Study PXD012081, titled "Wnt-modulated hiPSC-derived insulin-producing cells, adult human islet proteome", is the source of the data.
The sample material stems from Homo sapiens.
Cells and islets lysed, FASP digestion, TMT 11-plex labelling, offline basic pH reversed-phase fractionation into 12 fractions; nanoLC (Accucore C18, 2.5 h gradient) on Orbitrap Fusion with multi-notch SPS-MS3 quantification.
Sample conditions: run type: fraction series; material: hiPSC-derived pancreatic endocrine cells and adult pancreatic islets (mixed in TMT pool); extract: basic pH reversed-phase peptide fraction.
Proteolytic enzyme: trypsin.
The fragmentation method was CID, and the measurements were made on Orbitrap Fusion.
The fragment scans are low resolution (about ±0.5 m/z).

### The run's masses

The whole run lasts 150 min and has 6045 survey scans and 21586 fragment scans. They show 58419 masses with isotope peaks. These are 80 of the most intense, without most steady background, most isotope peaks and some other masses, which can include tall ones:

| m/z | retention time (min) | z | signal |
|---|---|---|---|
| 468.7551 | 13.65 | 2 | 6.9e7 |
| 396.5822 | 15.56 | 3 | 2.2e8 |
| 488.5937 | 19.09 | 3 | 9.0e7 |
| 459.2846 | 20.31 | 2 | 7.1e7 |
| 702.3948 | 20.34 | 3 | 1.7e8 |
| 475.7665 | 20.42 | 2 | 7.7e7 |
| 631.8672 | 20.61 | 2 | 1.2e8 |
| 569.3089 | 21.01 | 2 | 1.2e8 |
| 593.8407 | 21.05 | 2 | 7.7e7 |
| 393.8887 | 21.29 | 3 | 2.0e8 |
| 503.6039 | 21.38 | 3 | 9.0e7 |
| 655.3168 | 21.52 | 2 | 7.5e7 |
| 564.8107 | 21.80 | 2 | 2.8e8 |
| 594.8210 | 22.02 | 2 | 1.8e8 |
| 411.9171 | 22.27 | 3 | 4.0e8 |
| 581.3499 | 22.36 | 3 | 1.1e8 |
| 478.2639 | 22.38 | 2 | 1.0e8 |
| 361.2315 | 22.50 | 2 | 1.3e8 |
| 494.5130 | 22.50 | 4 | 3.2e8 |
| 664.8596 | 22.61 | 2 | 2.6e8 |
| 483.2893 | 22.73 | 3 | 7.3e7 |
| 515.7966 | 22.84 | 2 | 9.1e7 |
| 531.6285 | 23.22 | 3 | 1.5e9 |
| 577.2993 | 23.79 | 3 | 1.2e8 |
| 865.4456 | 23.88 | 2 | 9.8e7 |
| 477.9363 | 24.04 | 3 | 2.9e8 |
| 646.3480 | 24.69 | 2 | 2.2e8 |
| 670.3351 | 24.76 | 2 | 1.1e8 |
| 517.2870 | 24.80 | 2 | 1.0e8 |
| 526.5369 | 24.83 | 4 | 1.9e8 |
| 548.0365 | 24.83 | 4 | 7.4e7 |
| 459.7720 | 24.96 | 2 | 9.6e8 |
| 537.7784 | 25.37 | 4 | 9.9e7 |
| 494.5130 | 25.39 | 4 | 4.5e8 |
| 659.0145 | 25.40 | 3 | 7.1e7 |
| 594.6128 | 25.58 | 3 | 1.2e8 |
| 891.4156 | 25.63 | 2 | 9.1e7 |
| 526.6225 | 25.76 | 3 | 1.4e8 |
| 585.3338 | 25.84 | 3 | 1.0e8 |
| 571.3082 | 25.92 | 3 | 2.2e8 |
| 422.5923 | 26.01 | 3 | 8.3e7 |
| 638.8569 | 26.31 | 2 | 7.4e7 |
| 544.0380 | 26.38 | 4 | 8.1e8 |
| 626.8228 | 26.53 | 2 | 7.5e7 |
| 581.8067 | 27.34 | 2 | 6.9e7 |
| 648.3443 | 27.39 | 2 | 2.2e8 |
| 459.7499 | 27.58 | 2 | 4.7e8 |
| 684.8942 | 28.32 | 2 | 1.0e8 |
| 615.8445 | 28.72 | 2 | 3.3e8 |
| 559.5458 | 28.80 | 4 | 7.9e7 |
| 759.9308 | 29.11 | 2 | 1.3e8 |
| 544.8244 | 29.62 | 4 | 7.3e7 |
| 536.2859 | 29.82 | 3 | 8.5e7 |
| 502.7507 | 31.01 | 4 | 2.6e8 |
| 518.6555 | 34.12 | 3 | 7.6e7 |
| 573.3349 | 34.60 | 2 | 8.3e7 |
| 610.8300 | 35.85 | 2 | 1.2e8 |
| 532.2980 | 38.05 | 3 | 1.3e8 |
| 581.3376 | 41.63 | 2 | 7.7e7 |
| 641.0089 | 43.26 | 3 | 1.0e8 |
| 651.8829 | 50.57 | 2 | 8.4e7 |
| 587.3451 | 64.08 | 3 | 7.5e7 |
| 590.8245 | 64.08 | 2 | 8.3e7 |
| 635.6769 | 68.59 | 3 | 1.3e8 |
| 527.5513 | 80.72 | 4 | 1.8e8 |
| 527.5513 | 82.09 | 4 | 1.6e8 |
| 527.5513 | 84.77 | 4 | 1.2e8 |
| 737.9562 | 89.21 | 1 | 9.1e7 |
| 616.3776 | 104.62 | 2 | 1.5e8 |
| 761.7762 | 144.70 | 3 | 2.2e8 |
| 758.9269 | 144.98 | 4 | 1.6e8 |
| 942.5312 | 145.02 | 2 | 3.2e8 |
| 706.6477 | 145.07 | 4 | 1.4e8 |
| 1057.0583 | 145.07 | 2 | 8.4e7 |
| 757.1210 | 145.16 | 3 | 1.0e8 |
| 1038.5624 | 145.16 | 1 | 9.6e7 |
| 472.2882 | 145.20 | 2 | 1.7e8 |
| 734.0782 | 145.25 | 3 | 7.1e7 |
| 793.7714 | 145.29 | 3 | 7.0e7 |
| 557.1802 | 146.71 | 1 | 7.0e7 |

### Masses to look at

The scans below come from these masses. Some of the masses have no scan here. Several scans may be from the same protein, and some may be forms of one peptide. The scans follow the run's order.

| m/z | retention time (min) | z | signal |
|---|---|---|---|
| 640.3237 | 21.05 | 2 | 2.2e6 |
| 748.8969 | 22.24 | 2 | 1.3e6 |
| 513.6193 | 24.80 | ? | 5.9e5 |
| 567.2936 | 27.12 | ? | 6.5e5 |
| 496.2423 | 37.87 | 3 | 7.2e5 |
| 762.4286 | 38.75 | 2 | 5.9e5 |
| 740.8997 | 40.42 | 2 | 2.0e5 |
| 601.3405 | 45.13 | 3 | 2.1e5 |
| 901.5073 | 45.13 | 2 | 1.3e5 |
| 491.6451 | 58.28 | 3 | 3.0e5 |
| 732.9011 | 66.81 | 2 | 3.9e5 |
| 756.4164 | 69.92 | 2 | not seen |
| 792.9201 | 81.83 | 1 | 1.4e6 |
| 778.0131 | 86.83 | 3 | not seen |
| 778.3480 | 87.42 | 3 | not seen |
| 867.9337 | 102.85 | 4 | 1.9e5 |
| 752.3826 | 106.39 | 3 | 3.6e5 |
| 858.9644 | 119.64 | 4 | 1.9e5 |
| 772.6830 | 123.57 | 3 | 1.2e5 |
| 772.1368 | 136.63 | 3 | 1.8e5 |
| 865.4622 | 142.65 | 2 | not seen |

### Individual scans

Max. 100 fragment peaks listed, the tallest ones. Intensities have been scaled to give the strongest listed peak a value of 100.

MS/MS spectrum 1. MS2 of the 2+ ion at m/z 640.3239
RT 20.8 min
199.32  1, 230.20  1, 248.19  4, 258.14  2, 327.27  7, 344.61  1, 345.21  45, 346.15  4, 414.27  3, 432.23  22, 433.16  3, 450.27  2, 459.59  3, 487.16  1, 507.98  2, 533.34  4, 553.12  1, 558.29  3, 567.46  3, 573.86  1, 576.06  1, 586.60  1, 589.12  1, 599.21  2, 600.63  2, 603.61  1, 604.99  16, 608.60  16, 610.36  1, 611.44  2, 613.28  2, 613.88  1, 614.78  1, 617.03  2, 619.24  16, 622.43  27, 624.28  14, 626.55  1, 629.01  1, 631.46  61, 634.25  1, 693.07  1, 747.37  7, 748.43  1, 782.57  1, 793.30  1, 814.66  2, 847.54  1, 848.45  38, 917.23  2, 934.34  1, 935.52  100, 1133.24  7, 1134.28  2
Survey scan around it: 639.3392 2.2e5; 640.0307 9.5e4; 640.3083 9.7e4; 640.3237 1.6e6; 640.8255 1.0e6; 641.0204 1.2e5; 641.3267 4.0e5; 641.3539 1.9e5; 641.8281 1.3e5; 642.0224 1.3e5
Labelled peaks: 248.19 (y2 +TQ) | 345.21 (y3 +P) | 432.23 (y4 +S) | 533.34 (y5 +T) | 747.37 (b4) | 848.45 (b5 +T) | 935.52 (b6 +S) | 327.27 (y3-H2O) | 414.27 (y4-H2O) | 631.46 (prec-H2O++) | 433.16 (y4 isotope) | 748.43 (b4 isotope)
Candidate: [TMT6plex]-EQM[Oxidation]LTSPTQ - 99%
Source protein: Acylglycerol kinase, mitochondrial (AGK, Q53H12)

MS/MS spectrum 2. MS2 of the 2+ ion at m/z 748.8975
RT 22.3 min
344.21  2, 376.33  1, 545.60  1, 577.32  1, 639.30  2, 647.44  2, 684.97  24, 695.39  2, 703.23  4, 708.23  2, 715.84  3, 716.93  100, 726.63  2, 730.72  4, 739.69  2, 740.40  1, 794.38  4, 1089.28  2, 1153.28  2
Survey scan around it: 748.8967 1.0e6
Labelled peaks: 376.33 (y1 +K[TMT6plex]) | 647.44 (y4 +GTI) | 794.38 (y5 +M[Oxidation]) | 344.21 (b1 +[TMT6plex]-N) | 703.23 (b4 +PM[Oxidation]D) | 684.97 (b4-H2O)
Candidate: [TMT6plex]-NPM[Oxidation]DM[Oxidation]GTIK[TMT6plex] - 99%
Source protein: Bromodomain-containing protein 3 (BRD3, Q15059)

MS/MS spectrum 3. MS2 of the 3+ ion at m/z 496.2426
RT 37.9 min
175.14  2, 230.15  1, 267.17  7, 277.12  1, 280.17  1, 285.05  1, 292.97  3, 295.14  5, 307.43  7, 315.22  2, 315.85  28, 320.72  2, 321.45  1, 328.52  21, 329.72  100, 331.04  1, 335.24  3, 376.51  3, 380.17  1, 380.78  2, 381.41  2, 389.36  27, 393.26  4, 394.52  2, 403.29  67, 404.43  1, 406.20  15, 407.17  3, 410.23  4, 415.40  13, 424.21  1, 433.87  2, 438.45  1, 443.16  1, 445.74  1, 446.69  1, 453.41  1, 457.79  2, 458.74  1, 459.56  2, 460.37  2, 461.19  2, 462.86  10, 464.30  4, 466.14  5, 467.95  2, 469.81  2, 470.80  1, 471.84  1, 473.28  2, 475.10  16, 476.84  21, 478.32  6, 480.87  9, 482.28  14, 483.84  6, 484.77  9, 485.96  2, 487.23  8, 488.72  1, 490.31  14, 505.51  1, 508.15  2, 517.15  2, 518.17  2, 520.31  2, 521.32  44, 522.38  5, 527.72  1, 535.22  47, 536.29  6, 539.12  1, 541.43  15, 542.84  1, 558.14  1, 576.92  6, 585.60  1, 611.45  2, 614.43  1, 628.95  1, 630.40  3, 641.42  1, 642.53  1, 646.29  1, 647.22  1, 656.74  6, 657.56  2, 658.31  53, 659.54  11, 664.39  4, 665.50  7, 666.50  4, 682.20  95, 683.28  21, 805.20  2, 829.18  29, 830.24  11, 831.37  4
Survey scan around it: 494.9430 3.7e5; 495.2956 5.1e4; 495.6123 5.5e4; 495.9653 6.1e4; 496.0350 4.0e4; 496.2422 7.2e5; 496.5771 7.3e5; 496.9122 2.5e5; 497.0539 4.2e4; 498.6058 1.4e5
Labelled peaks: 335.24 (y2 +C[Carbamidomethyl]R) | 406.20 (y3 +A) | 535.22 (y4 +E) | 682.20 (y5 +F) | 415.40 (y6++ +F) | 483.84 (y7++ +H) | 393.26 (b1 +[TMT6plex]-Y) | 521.32 (b2 +Q) | 658.31 (b3 +H) | 329.72 (b3++) | 403.29 (b4++ +F) | 476.84 (b5++ +F) | 541.43 (b6++ +E) | 576.92 (b7++ +A) | 656.74 (b8++ +C[Carbamidomethyl]) | 630.40 (a3) | 490.31 (prec-H2O+++) | 407.17 (y3 isotope) | 522.38 (b2 isotope) | 536.29 (y4 isotope) | 683.28 (y5 isotope)
Candidate: [TMT6plex]-YQHFFEAC[Carbamidomethyl]R - 99%
Source protein: Rho guanine nucleotide exchange factor 9 (ARHGEF9, O43307)

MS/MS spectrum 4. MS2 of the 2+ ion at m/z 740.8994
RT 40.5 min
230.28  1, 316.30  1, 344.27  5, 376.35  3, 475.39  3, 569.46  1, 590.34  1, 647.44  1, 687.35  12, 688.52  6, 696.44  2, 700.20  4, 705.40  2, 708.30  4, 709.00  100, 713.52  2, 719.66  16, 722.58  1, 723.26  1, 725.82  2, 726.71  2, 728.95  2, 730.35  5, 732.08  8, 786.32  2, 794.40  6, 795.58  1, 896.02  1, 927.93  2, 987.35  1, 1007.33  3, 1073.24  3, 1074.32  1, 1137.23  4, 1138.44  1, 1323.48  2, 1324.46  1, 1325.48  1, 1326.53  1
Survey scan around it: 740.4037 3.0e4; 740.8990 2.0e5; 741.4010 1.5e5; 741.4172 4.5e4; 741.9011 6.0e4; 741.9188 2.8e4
Against scan 2, the neutral mass is about 16.00 Da lighter. The peaks in common include that scan's b1, y1 and y5. Shifted by that mass: scan 2's b4 to 687.35.
Labelled peaks: 376.35 (y1 +K[TMT6plex]) | 794.40 (y5) | 344.27 (b1 +[TMT6plex]-N) | 687.35 (b4 +PMD) | 732.08 (prec-H2O++) | 688.52 (b4 isotope) | 795.58 (y5 isotope)
Candidate: [TMT6plex]-NPMDM[Oxidation]GTIK[TMT6plex] - 90%
Source protein: Bromodomain-containing protein 3 (BRD3, Q15059)

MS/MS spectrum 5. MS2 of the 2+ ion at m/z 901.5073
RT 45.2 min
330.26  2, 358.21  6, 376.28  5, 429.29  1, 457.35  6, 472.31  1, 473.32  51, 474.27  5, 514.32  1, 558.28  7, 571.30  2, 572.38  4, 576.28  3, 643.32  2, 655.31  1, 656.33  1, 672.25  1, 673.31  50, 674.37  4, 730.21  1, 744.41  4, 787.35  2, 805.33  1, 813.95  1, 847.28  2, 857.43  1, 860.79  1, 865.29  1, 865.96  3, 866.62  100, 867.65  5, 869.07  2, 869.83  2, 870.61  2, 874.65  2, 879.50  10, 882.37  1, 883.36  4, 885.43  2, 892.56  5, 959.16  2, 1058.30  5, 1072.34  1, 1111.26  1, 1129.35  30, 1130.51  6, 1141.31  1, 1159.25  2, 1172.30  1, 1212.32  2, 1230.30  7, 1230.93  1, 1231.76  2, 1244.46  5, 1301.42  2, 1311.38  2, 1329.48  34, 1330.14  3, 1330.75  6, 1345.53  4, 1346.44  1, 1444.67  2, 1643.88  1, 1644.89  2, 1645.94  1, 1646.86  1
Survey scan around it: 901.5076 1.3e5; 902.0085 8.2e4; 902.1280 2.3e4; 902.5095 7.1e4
Labelled peaks: 376.28 (y1 +K[TMT6plex]) | 473.32 (y2 +P) | 572.38 (y3 +V) | 643.32 (y4 +A) | 744.41 (y5 +T) | 1129.35 (y10) | 1244.46 (y11 +N[Deamidated]) | 1345.53 (y12 +T) | 1444.67 (y13 +V) | 457.35 (b2 +[TMT6plex]-QV) | 558.28 (b3 +T) | 673.31 (b4 +N[Deamidated]) | 1058.30 (b9) | 1329.48 (b12 +TAV) | 883.36 (y7-NH3) | 892.56 (prec-H2O++) | 474.27 (y2 isotope) | 674.37 (b4 isotope) | 1130.51 (y10 isotope) | 1346.44 (y12 isotope)
Candidate: [TMT6plex]-QVTN[Deamidated]GGDGVTAVPK[TMT6plex] - 99%
Source protein: NBAS subunit of NRZ tethering complex (NBAS, A2RRP1)

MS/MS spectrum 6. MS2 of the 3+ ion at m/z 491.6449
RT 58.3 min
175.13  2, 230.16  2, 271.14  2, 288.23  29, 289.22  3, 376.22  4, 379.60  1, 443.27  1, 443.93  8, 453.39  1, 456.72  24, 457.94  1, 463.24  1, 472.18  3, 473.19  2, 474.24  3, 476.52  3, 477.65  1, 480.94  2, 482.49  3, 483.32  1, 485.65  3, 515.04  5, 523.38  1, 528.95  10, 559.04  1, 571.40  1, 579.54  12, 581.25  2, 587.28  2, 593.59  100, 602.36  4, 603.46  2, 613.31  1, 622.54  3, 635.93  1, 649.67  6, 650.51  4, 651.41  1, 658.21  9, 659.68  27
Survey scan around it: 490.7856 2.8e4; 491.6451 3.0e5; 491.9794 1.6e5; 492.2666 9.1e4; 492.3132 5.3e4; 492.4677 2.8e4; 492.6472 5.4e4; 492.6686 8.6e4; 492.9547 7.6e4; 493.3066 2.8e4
Labelled peaks: 175.13 (y1 +R) | 288.23 (y2 +L) | 587.28 (y5 +GLE) | 443.93 (b4++) | 528.95 (b6++ +GL) | 593.59 (b7++ +E) | 271.14 (y2-NH3)
Candidate: [TMT6plex]-GK[TMT6plex]LEGLELR - 98%
Source protein: Leucine zipper putative tumor suppressor 1 (LZTS1, Q9Y250)

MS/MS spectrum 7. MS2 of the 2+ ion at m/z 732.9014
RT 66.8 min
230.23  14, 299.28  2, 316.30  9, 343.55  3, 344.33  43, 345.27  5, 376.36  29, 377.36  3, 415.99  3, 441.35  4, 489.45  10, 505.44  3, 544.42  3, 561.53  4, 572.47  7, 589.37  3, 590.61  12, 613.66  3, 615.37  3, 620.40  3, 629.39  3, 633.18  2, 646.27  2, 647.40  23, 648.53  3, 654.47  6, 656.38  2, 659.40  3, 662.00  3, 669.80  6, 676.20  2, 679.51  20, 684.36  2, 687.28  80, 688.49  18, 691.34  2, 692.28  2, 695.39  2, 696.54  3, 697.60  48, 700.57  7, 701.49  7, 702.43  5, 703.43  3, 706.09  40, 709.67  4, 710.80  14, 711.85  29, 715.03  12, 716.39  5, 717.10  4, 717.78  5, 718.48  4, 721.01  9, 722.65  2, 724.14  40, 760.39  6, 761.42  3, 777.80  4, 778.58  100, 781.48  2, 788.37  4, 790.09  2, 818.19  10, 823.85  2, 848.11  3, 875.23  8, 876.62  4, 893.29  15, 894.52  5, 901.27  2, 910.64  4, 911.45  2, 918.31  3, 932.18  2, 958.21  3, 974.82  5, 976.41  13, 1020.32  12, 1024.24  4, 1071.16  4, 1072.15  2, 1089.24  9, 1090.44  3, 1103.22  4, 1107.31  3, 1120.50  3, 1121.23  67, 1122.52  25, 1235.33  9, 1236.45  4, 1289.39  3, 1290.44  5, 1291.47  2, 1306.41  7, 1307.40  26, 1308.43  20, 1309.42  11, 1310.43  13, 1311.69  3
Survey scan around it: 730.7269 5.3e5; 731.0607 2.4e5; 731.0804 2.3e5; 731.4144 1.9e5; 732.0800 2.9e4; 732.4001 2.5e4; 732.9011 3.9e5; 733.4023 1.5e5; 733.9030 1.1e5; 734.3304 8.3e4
Compared with scan 4, this peptide measures about 16.00 Da lighter. The peaks in common include scan 4's b1, b4 and y1. Shifted by that mass: that scan's y5 to 778.58.
Labelled peaks: 376.36 (y1 +K[TMT6plex]) | 489.45 (y2 +I) | 590.61 (y3 +T) | 647.40 (y4 +G) | 778.58 (y5 +M) | 893.29 (y6 +D) | 1121.23 (y8 +PM) | 344.33 (b1 +[TMT6plex]-N) | 441.35 (b2 +P) | 687.28 (b4 +MD) | 818.19 (b5 +M) | 976.41 (b7 +GT) | 629.39 (y4-H2O) | 760.39 (y5-H2O) | 316.30 (a1) | 544.42 (a3) | 724.14 (prec-H2O++) | 377.36 (y1 isotope) | 648.53 (y4 isotope)
Candidate: [TMT6plex]-NPMDMGTIK[TMT6plex] - 99%
Source protein: Bromodomain-containing protein 3 (BRD3, Q15059)

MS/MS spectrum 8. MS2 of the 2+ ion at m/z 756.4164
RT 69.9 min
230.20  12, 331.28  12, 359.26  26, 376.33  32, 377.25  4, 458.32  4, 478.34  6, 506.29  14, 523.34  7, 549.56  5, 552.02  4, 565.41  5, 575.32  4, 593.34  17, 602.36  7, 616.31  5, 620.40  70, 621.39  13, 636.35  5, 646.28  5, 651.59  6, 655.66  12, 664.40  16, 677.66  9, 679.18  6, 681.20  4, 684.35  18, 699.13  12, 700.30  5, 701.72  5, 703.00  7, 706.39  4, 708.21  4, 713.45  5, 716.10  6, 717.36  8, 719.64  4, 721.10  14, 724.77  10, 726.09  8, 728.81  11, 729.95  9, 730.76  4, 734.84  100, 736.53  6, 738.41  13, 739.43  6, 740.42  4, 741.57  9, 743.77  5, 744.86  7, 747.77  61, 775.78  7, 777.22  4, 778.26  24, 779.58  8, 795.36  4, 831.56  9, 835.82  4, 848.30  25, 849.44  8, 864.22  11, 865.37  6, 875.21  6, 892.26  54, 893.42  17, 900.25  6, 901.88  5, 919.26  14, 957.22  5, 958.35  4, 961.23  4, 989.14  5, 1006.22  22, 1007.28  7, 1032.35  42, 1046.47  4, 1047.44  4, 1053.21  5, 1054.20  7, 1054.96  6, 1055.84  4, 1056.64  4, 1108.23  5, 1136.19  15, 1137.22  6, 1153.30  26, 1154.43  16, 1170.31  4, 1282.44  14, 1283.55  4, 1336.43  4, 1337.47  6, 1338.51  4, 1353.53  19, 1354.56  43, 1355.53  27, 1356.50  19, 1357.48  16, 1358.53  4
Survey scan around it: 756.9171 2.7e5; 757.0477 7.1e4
Labelled peaks: 376.33 (y1 +K[TMT6plex]) | 523.34 (y2 +F) | 620.40 (y3 +P) | 848.30 (y5 +NN) | 919.26 (y6 +A) | 1006.22 (y7 +S) | 1153.30 (y8 +F) | 593.34 (b3 +[TMT6plex]-EFS) | 664.40 (b4 +A) | 778.26 (b5 +N) | 892.26 (b6 +N) | 602.36 (y3-H2O) | 717.36 (y4-NH3) | 575.32 (b3-H2O) | 646.28 (b4-H2O) | 875.21 (b6-NH3) | 331.28 (a1) | 359.26 (b1 or y1-NH3) | 506.29 (b2 or y2-NH3) | 747.77 (prec-H2O++) | 377.25 (y1 isotope) | 621.39 (y3 isotope) | 849.44 (y5 isotope) | 893.42 (b6 isotope) | 1007.28 (y7 isotope) | 1154.43 (y8 isotope)
Candidate: [TMT6plex]-EFSANNPFK[TMT6plex] - 99%
Source protein: Chromodomain-helicase-DNA-binding protein 5 (CHD5, Q8TDI0) (or a close relative)

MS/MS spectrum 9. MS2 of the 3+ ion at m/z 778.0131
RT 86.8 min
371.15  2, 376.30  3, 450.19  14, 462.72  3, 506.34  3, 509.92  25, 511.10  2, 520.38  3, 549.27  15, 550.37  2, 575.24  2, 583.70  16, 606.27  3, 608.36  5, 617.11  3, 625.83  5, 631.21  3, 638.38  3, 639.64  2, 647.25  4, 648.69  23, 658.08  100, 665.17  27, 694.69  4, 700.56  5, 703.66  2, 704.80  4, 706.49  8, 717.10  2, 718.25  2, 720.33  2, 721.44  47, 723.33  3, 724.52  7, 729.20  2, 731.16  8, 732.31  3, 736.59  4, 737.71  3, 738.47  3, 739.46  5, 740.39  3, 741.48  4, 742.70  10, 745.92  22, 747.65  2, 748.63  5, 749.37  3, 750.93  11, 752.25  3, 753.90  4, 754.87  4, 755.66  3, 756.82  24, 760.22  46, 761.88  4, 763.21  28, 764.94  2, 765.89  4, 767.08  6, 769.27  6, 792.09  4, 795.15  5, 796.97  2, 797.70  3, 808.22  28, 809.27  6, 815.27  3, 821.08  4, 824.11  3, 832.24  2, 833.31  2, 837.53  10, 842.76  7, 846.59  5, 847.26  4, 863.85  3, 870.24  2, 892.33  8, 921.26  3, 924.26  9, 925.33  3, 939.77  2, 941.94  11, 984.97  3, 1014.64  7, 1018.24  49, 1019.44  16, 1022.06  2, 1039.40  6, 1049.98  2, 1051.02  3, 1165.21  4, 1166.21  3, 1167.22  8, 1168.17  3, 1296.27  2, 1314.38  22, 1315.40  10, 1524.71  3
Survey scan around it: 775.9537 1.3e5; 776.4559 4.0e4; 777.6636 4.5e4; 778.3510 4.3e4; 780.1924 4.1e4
Labelled peaks: 450.19 (y3 +C[Carbamidomethyl]DR) | 549.27 (y4 +V) | 808.22 (y6 +C[Carbamidomethyl]V) | 921.26 (y7 +I) | 1018.24 (y8 +P) | 509.92 (y8++) | 583.70 (y9++ +M[Oxidation]) | 647.25 (y10++ +Q) | 704.80 (y11++ +D) | 769.27 (y12++ +E) | 795.15 (b4) | 924.26 (b5 +E) | 1039.40 (b6 +D) | 1167.22 (b7 +Q) | 1314.38 (b8 +M[Oxidation]) | 658.08 (b8++) | 706.49 (b9++ +P) | 1524.71 (b10 +I) | 763.21 (b10++) | 892.33 (b12++ +C[Carbamidomethyl]V) | 941.94 (b13++ +V) | 760.22 (y12-H2O++) | 648.69 (b8-H2O++) | 550.37 (y4 isotope) | 809.27 (y6 isotope) | 925.33 (b5 isotope) | 1019.44 (y8 isotope) | 1168.17 (b7 isotope) | 1315.40 (b8 isotope)
Candidate: [TMT6plex]-LYC[Carbamidomethyl]EEDQM[Oxidation]PIC[Carbamidomethyl]VVC[Carbamidomethyl]DR - 99%
Source protein: Zinc finger protein RFP (TRIM27, P14373)

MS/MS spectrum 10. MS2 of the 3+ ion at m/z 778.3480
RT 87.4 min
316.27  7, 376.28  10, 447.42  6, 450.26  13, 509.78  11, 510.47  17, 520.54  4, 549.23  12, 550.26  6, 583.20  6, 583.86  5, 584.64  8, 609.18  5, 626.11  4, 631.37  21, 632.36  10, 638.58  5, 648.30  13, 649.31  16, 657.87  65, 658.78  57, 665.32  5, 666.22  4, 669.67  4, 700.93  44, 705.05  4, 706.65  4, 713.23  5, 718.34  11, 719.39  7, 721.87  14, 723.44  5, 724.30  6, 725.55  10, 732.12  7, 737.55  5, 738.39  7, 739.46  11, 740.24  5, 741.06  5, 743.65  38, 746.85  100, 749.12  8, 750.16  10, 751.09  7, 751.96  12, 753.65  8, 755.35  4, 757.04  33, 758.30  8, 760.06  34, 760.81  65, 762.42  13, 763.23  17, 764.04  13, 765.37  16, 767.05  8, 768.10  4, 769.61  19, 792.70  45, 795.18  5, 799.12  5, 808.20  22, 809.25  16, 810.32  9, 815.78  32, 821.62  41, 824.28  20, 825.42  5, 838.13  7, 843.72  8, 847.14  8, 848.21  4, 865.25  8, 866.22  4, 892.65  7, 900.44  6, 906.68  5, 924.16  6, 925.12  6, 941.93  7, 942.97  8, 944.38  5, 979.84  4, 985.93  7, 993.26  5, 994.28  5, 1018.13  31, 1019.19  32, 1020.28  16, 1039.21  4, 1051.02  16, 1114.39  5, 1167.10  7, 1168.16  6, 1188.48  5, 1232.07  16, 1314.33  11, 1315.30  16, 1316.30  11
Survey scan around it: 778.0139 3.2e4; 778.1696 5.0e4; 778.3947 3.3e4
Labelled peaks: 450.26 (y3 +C[Carbamidomethyl]DR) | 549.23 (y4 +V) | 648.30 (y5 +V) | 808.20 (y6 +C[Carbamidomethyl]) | 509.78 (y8++ +PI) | 705.05 (y11++ +DQM[Oxidation]) | 769.61 (y12++ +E) | 657.87 (b8++) | 763.23 (b10++ +PI) | 631.37 (y5-NH3) | 550.26 (y4 isotope) | 632.36 (y5-NH3 isotope)
Candidate: [TMT6plex]-LYC[Carbamidomethyl]EEDQM[Oxidation]PIC[Carbamidomethyl]VVC[Carbamidomethyl]DR picked at isotope +1 - 98%
Source protein: Zinc finger protein RFP (TRIM27, P14373)

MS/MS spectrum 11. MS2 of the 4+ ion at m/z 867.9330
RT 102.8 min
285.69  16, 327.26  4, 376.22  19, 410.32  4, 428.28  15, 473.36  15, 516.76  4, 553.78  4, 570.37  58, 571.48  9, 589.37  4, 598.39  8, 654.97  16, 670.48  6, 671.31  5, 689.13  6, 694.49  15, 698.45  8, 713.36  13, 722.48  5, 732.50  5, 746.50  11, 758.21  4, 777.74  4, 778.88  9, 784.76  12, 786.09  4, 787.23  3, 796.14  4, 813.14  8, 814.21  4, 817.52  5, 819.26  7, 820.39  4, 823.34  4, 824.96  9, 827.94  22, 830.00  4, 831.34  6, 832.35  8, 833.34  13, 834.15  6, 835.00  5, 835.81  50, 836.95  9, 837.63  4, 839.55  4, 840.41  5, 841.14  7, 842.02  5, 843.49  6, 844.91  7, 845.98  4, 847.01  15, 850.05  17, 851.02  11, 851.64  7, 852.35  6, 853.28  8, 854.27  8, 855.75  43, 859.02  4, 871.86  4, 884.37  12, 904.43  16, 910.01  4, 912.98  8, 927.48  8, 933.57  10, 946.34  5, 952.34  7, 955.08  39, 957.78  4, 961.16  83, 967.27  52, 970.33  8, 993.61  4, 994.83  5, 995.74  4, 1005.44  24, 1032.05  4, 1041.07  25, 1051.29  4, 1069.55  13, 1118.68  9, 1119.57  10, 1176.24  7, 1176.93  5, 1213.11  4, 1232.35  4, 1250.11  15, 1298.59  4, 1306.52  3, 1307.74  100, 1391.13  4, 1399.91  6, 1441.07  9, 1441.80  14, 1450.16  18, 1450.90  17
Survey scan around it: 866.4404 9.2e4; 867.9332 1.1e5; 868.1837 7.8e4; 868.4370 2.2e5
Labelled peaks: 376.22 (y1 +K[TMT6plex]) | 473.36 (y2 +P) | 570.37 (y3 +P) | 285.69 (y3++) | 855.75 (y6 +PST) | 428.28 (y6++) | 970.33 (y7 +D) | 851.64 (y15++) | 598.39 (b9++) | 654.97 (b10++ +L) | 698.45 (b11++ +S) | 884.37 (b15++) | 912.98 (b16++ +G) | 1041.07 (b19++ +GQA) | 694.49 (b19+++) | 1069.55 (b20++ +G) | 746.50 (b21+++ +V) | 1250.11 (b23++ +DF) | 1307.74 (b24++ +D) | 933.57 (b26+++ +PS) | 1450.16 (b27++ +T) | 967.27 (b27+++) | 832.35 (a6) | 827.94 (b14++ or b23-H2O+++) | 1005.44 (b7-H2O or b18++) | 571.48 (y3 isotope)
Candidate: [TMT6plex]-GSHHPDYTALSSGDLGGQAGVDFDPSTPPK[TMT6plex] - 99%
Source protein: Leucine zipper putative tumor suppressor 1 (LZTS1, Q9Y250)

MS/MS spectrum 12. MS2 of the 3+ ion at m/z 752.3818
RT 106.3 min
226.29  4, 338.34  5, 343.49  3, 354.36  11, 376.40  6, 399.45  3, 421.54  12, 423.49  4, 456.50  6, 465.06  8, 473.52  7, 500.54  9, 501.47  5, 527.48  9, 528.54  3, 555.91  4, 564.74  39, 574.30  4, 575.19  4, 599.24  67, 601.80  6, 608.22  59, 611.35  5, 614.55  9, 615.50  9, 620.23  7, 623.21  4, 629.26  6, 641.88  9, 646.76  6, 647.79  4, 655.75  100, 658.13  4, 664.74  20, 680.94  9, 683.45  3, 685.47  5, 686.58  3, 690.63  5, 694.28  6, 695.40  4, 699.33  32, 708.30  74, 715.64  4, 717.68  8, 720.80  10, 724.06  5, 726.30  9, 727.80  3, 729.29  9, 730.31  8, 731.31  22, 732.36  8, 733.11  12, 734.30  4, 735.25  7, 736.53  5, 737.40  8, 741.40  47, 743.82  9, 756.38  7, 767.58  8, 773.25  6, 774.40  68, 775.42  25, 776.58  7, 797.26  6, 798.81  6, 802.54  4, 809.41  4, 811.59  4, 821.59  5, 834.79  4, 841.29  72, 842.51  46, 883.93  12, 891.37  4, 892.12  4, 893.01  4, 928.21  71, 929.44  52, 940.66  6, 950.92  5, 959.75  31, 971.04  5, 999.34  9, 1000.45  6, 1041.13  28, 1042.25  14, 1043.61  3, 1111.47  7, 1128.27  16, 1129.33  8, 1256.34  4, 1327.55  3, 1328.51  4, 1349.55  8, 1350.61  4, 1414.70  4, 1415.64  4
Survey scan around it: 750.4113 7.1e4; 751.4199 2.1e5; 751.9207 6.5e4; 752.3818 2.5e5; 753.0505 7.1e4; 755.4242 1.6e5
Labelled peaks: 841.29 (y6) | 421.54 (y6++) | 928.21 (y7 +S) | 1128.27 (y9 +SL) | 564.74 (y9++) | 1256.34 (y10 +Q) | 741.40 (y12++ +PQ) | 527.48 (b3 +[TMT6plex]-ILA) | 774.40 (b5 +SC[Carbamidomethyl]) | 999.34 (b7 +PQ) | 608.22 (b9++ +QS) | 1327.55 (b10 +L) | 664.74 (b10++) | 1414.70 (b11 +S) | 708.30 (b11++) | 959.75 (b15++) | 1041.13 (b16++ +Y) | 726.30 (y5-H2O) | 528.54 (b3 isotope) | 775.42 (b5 isotope) | 1000.45 (b7 isotope) | 1129.33 (y9 isotope) | 1328.51 (b10 isotope) | 1415.64 (b11 isotope)
Candidate: [TMT6plex]-ILASC[Carbamidomethyl]PQQSLSPENYYR - 99%
Source protein: Transport and Golgi organization protein 6 homolog (TANGO6, Q9C0B7)

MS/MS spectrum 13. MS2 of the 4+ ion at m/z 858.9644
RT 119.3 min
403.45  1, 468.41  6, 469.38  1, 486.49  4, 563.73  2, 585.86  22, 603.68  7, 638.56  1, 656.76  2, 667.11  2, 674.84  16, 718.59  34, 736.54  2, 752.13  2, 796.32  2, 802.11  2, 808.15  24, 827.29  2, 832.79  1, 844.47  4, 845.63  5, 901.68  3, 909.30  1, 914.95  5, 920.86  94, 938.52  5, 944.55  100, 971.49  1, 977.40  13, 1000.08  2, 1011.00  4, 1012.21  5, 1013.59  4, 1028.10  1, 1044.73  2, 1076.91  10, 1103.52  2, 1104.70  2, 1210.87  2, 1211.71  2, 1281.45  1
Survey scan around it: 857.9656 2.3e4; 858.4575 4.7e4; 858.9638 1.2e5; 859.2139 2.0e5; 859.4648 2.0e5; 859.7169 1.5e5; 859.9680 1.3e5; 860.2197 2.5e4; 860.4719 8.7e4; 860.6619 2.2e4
Labelled peaks: 585.86 (y9++) | 844.47 (y14++) | 901.68 (y15++ +N) | 1076.91 (y19++) | 845.63 (y23+++) | 920.86 (y26+++ +PAG) | 944.55 (y27+++ +A) | 977.40 (y28+++ +V) | 1044.73 (y30+++ +TT) | 718.59 (b16++) | 808.15 (y22+++ or b18-NH3++)
Candidate: [Acetyl]-STATTVAPAGIPATPGPVNPPPPEVSNPSK[TMT6plex]PGR - 90%
Source protein: Bromodomain-containing protein 3 (BRD3, Q15059)

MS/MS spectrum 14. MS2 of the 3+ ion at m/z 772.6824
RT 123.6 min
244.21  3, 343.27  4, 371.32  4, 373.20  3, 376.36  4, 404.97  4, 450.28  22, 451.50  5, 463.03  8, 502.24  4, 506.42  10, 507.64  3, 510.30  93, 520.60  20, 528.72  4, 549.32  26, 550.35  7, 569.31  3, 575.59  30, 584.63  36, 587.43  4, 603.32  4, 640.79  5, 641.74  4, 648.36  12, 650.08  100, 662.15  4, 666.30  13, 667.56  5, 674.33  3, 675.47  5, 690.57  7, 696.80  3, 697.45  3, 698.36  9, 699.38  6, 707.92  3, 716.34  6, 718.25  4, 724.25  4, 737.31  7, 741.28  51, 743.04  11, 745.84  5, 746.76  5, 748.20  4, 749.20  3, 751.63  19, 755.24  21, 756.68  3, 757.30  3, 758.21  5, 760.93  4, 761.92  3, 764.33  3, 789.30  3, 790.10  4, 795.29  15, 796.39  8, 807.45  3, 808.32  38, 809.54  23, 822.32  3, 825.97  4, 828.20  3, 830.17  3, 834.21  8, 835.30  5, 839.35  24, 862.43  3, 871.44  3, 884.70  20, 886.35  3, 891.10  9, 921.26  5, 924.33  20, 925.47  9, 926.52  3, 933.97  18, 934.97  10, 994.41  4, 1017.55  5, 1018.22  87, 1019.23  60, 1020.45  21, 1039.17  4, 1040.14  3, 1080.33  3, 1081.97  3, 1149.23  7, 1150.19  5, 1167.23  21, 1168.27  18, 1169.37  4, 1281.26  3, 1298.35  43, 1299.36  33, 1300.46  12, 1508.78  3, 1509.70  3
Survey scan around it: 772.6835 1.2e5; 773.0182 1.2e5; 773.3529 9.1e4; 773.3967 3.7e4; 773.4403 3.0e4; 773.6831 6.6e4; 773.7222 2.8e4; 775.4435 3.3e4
Relative to scan 9, this peptide measures about 15.99 Da lighter. Recurring here: that scan's b4, b5, b7, y3, y4, y6, y7 and y8. Moved by the same mass, divided by the ion's charge: scan 9's b8 to 1298.35, b8++ to 650.08, b9++ to 698.36, b10 to 1508.78, b10++ to 755.24.
Labelled peaks: 450.28 (y3 +C[Carbamidomethyl]DR) | 549.32 (y4 +V) | 648.36 (y5 +V) | 808.32 (y6 +C[Carbamidomethyl]) | 921.26 (y7 +I) | 1018.22 (y8 +P) | 575.59 (y9++ +M) | 696.80 (y11++ +DQ) | 343.27 (b1 +[TMT6plex]-L) | 506.42 (b2 +Y) | 666.30 (b3 +C[Carbamidomethyl]) | 795.29 (b4 +E) | 924.33 (b5 +E) | 1167.23 (b7 +DQ) | 1298.35 (b8 +M) | 650.08 (b8++) | 698.36 (b9++ +P) | 1508.78 (b10 +I) | 755.24 (b10++) | 884.70 (b12++ +C[Carbamidomethyl]V) | 933.97 (b13++ +V) | 550.35 (y4 isotope) | 796.39 (b4 isotope) | 925.47 (b5 isotope) | 1019.23 (y8 isotope) | 1168.27 (b7 isotope) | 1299.36 (b8 isotope) | 1509.70 (b10 isotope)
Candidate: [TMT6plex]-LYC[Carbamidomethyl]EEDQMPIC[Carbamidomethyl]VVC[Carbamidomethyl]DR - 99%
Source protein: Zinc finger protein RFP (TRIM27, P14373)

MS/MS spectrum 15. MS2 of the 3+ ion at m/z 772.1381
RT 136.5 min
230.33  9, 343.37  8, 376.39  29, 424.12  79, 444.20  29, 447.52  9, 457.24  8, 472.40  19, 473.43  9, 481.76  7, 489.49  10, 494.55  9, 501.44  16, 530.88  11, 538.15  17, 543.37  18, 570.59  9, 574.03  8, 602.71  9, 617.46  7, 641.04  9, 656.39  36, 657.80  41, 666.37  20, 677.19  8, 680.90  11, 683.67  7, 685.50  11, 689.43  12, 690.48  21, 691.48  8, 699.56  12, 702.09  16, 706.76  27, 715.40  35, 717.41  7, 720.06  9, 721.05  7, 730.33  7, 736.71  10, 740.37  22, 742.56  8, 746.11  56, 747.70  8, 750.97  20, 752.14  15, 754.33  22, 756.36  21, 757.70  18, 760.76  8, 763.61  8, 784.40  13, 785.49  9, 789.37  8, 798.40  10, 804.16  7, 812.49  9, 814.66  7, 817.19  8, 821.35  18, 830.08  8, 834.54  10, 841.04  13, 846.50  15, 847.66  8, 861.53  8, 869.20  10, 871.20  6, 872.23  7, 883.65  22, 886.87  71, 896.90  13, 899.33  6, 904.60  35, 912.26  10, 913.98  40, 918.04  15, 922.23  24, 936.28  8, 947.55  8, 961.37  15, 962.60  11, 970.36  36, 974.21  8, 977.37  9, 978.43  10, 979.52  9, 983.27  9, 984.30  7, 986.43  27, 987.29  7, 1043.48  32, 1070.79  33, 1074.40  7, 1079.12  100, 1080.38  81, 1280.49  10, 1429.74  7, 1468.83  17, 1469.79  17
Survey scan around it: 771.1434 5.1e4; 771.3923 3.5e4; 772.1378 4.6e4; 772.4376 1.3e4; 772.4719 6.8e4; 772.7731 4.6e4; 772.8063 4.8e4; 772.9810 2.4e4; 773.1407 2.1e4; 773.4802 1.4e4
Labelled peaks: 376.39 (y1 +K[TMT6plex]) | 489.49 (y2 +L) | 846.50 (y3 +K[TMT6plex]) | 424.12 (y3++) | 538.15 (y5++ +ID) | 666.37 (y7++ +QE) | 702.09 (y8++ +A) | 830.08 (y10++ +QQ) | 886.87 (y11++ +L) | 922.23 (y12++ +A) | 986.43 (y13++ +E) | 343.37 (b1 +[TMT6plex]-L) | 543.37 (b3 +EA) | 656.39 (b4 +L) | 784.40 (b5 +Q) | 1468.83 (b11) | 913.98 (b12++ +K[TMT6plex]) | 970.36 (b13++ +L) | 904.60 (b12-H2O++) | 472.40 (b2 or y2-NH3) | 847.66 (y3 isotope) | 1469.79 (b11 isotope)
Candidate: [TMT6plex]-LEALQQAQEIDK[TMT6plex]LK[TMT6plex] - 99%
Source protein: Ribosome quality control complex subunit NEMF (NEMF, O60524)

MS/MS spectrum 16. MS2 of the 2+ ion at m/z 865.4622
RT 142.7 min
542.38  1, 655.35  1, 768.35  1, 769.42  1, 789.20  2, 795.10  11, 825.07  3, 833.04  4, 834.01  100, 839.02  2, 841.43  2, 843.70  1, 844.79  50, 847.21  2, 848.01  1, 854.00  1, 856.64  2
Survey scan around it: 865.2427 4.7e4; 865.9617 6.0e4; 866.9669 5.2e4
Labelled peaks: 834.01 (y6)
Candidate: [TMT6plex]-ALQLLQM[Oxidation]YYEGR - 90%
Source protein: RNA cytidine acetyltransferase (NAT10, Q9H0A0)

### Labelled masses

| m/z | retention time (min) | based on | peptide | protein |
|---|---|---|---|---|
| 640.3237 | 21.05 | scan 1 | [TMT6plex]-EQM[Oxidation]LTSPTQ | AGK |
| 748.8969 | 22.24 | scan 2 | [TMT6plex]-NPM[Oxidation]DM[Oxidation]GTIK[TMT6plex] | BRD3 |
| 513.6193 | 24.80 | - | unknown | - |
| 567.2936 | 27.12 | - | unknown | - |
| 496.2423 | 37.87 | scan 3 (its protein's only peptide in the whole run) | [TMT6plex]-YQHFFEAC[Carbamidomethyl]R | ARHGEF9 (rests on one peptide) |
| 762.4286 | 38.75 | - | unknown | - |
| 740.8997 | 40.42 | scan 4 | [TMT6plex]-NPMDM[Oxidation]GTIK[TMT6plex] | BRD3 |
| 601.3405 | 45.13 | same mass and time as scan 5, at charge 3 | [TMT6plex]-QVTN[Deamidated]GGDGVTAVPK[TMT6plex] | NBAS |
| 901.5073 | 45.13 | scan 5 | [TMT6plex]-QVTN[Deamidated]GGDGVTAVPK[TMT6plex] | NBAS |
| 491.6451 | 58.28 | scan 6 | [TMT6plex]-GK[TMT6plex]LEGLELR | LZTS1 |
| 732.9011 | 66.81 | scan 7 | [TMT6plex]-NPMDMGTIK[TMT6plex] | BRD3 |
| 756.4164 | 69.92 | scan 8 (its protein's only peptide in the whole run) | [TMT6plex]-EFSANNPFK[TMT6plex] | CHD5 (or a close relative) (rests on one peptide) |
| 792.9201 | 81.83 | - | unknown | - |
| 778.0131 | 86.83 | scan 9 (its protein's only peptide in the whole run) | [TMT6plex]-LYC[Carbamidomethyl]EEDQM[Oxidation]PIC[Carbamidomethyl]VVC[Carbamidomethyl]DR | TRIM27 (rests on one peptide) |
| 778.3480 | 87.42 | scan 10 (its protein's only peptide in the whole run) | [TMT6plex]-LYC[Carbamidomethyl]EEDQM[Oxidation]PIC[Carbamidomethyl]VVC[Carbamidomethyl]DR picked at isotope +1 | TRIM27 (rests on one peptide) |
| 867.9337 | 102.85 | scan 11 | [TMT6plex]-GSHHPDYTALSSGDLGGQAGVDFDPSTPPK[TMT6plex] | LZTS1 |
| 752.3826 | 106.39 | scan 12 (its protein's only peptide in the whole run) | [TMT6plex]-ILASC[Carbamidomethyl]PQQSLSPENYYR | TANGO6 (rests on one peptide) |
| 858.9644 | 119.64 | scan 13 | [Acetyl]-STATTVAPAGIPATPGPVNPPPPEVSNPSK[TMT6plex]PGR | BRD3 |
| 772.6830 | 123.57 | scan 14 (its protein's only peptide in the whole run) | [TMT6plex]-LYC[Carbamidomethyl]EEDQMPIC[Carbamidomethyl]VVC[Carbamidomethyl]DR | TRIM27 (rests on one peptide) |
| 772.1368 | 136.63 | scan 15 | [TMT6plex]-LEALQQAQEIDK[TMT6plex]LK[TMT6plex] | NEMF |
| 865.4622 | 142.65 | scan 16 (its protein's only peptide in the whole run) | [TMT6plex]-ALQLLQM[Oxidation]YYEGR | NAT10 (rests on one peptide) |

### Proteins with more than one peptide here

- Scans 2, 4, 7 and 13: 2 peptides of Bromodomain-containing protein 3 (BRD3, Q15059). These scans cover residues 2-34 and 79-87 of its 726 residues.
- Scans 6 and 11: 2 peptides of Leucine zipper putative tumor suppressor 1 (LZTS1, Q9Y250). These scans cover residues 76-105 and 424-432 of its 596 residues.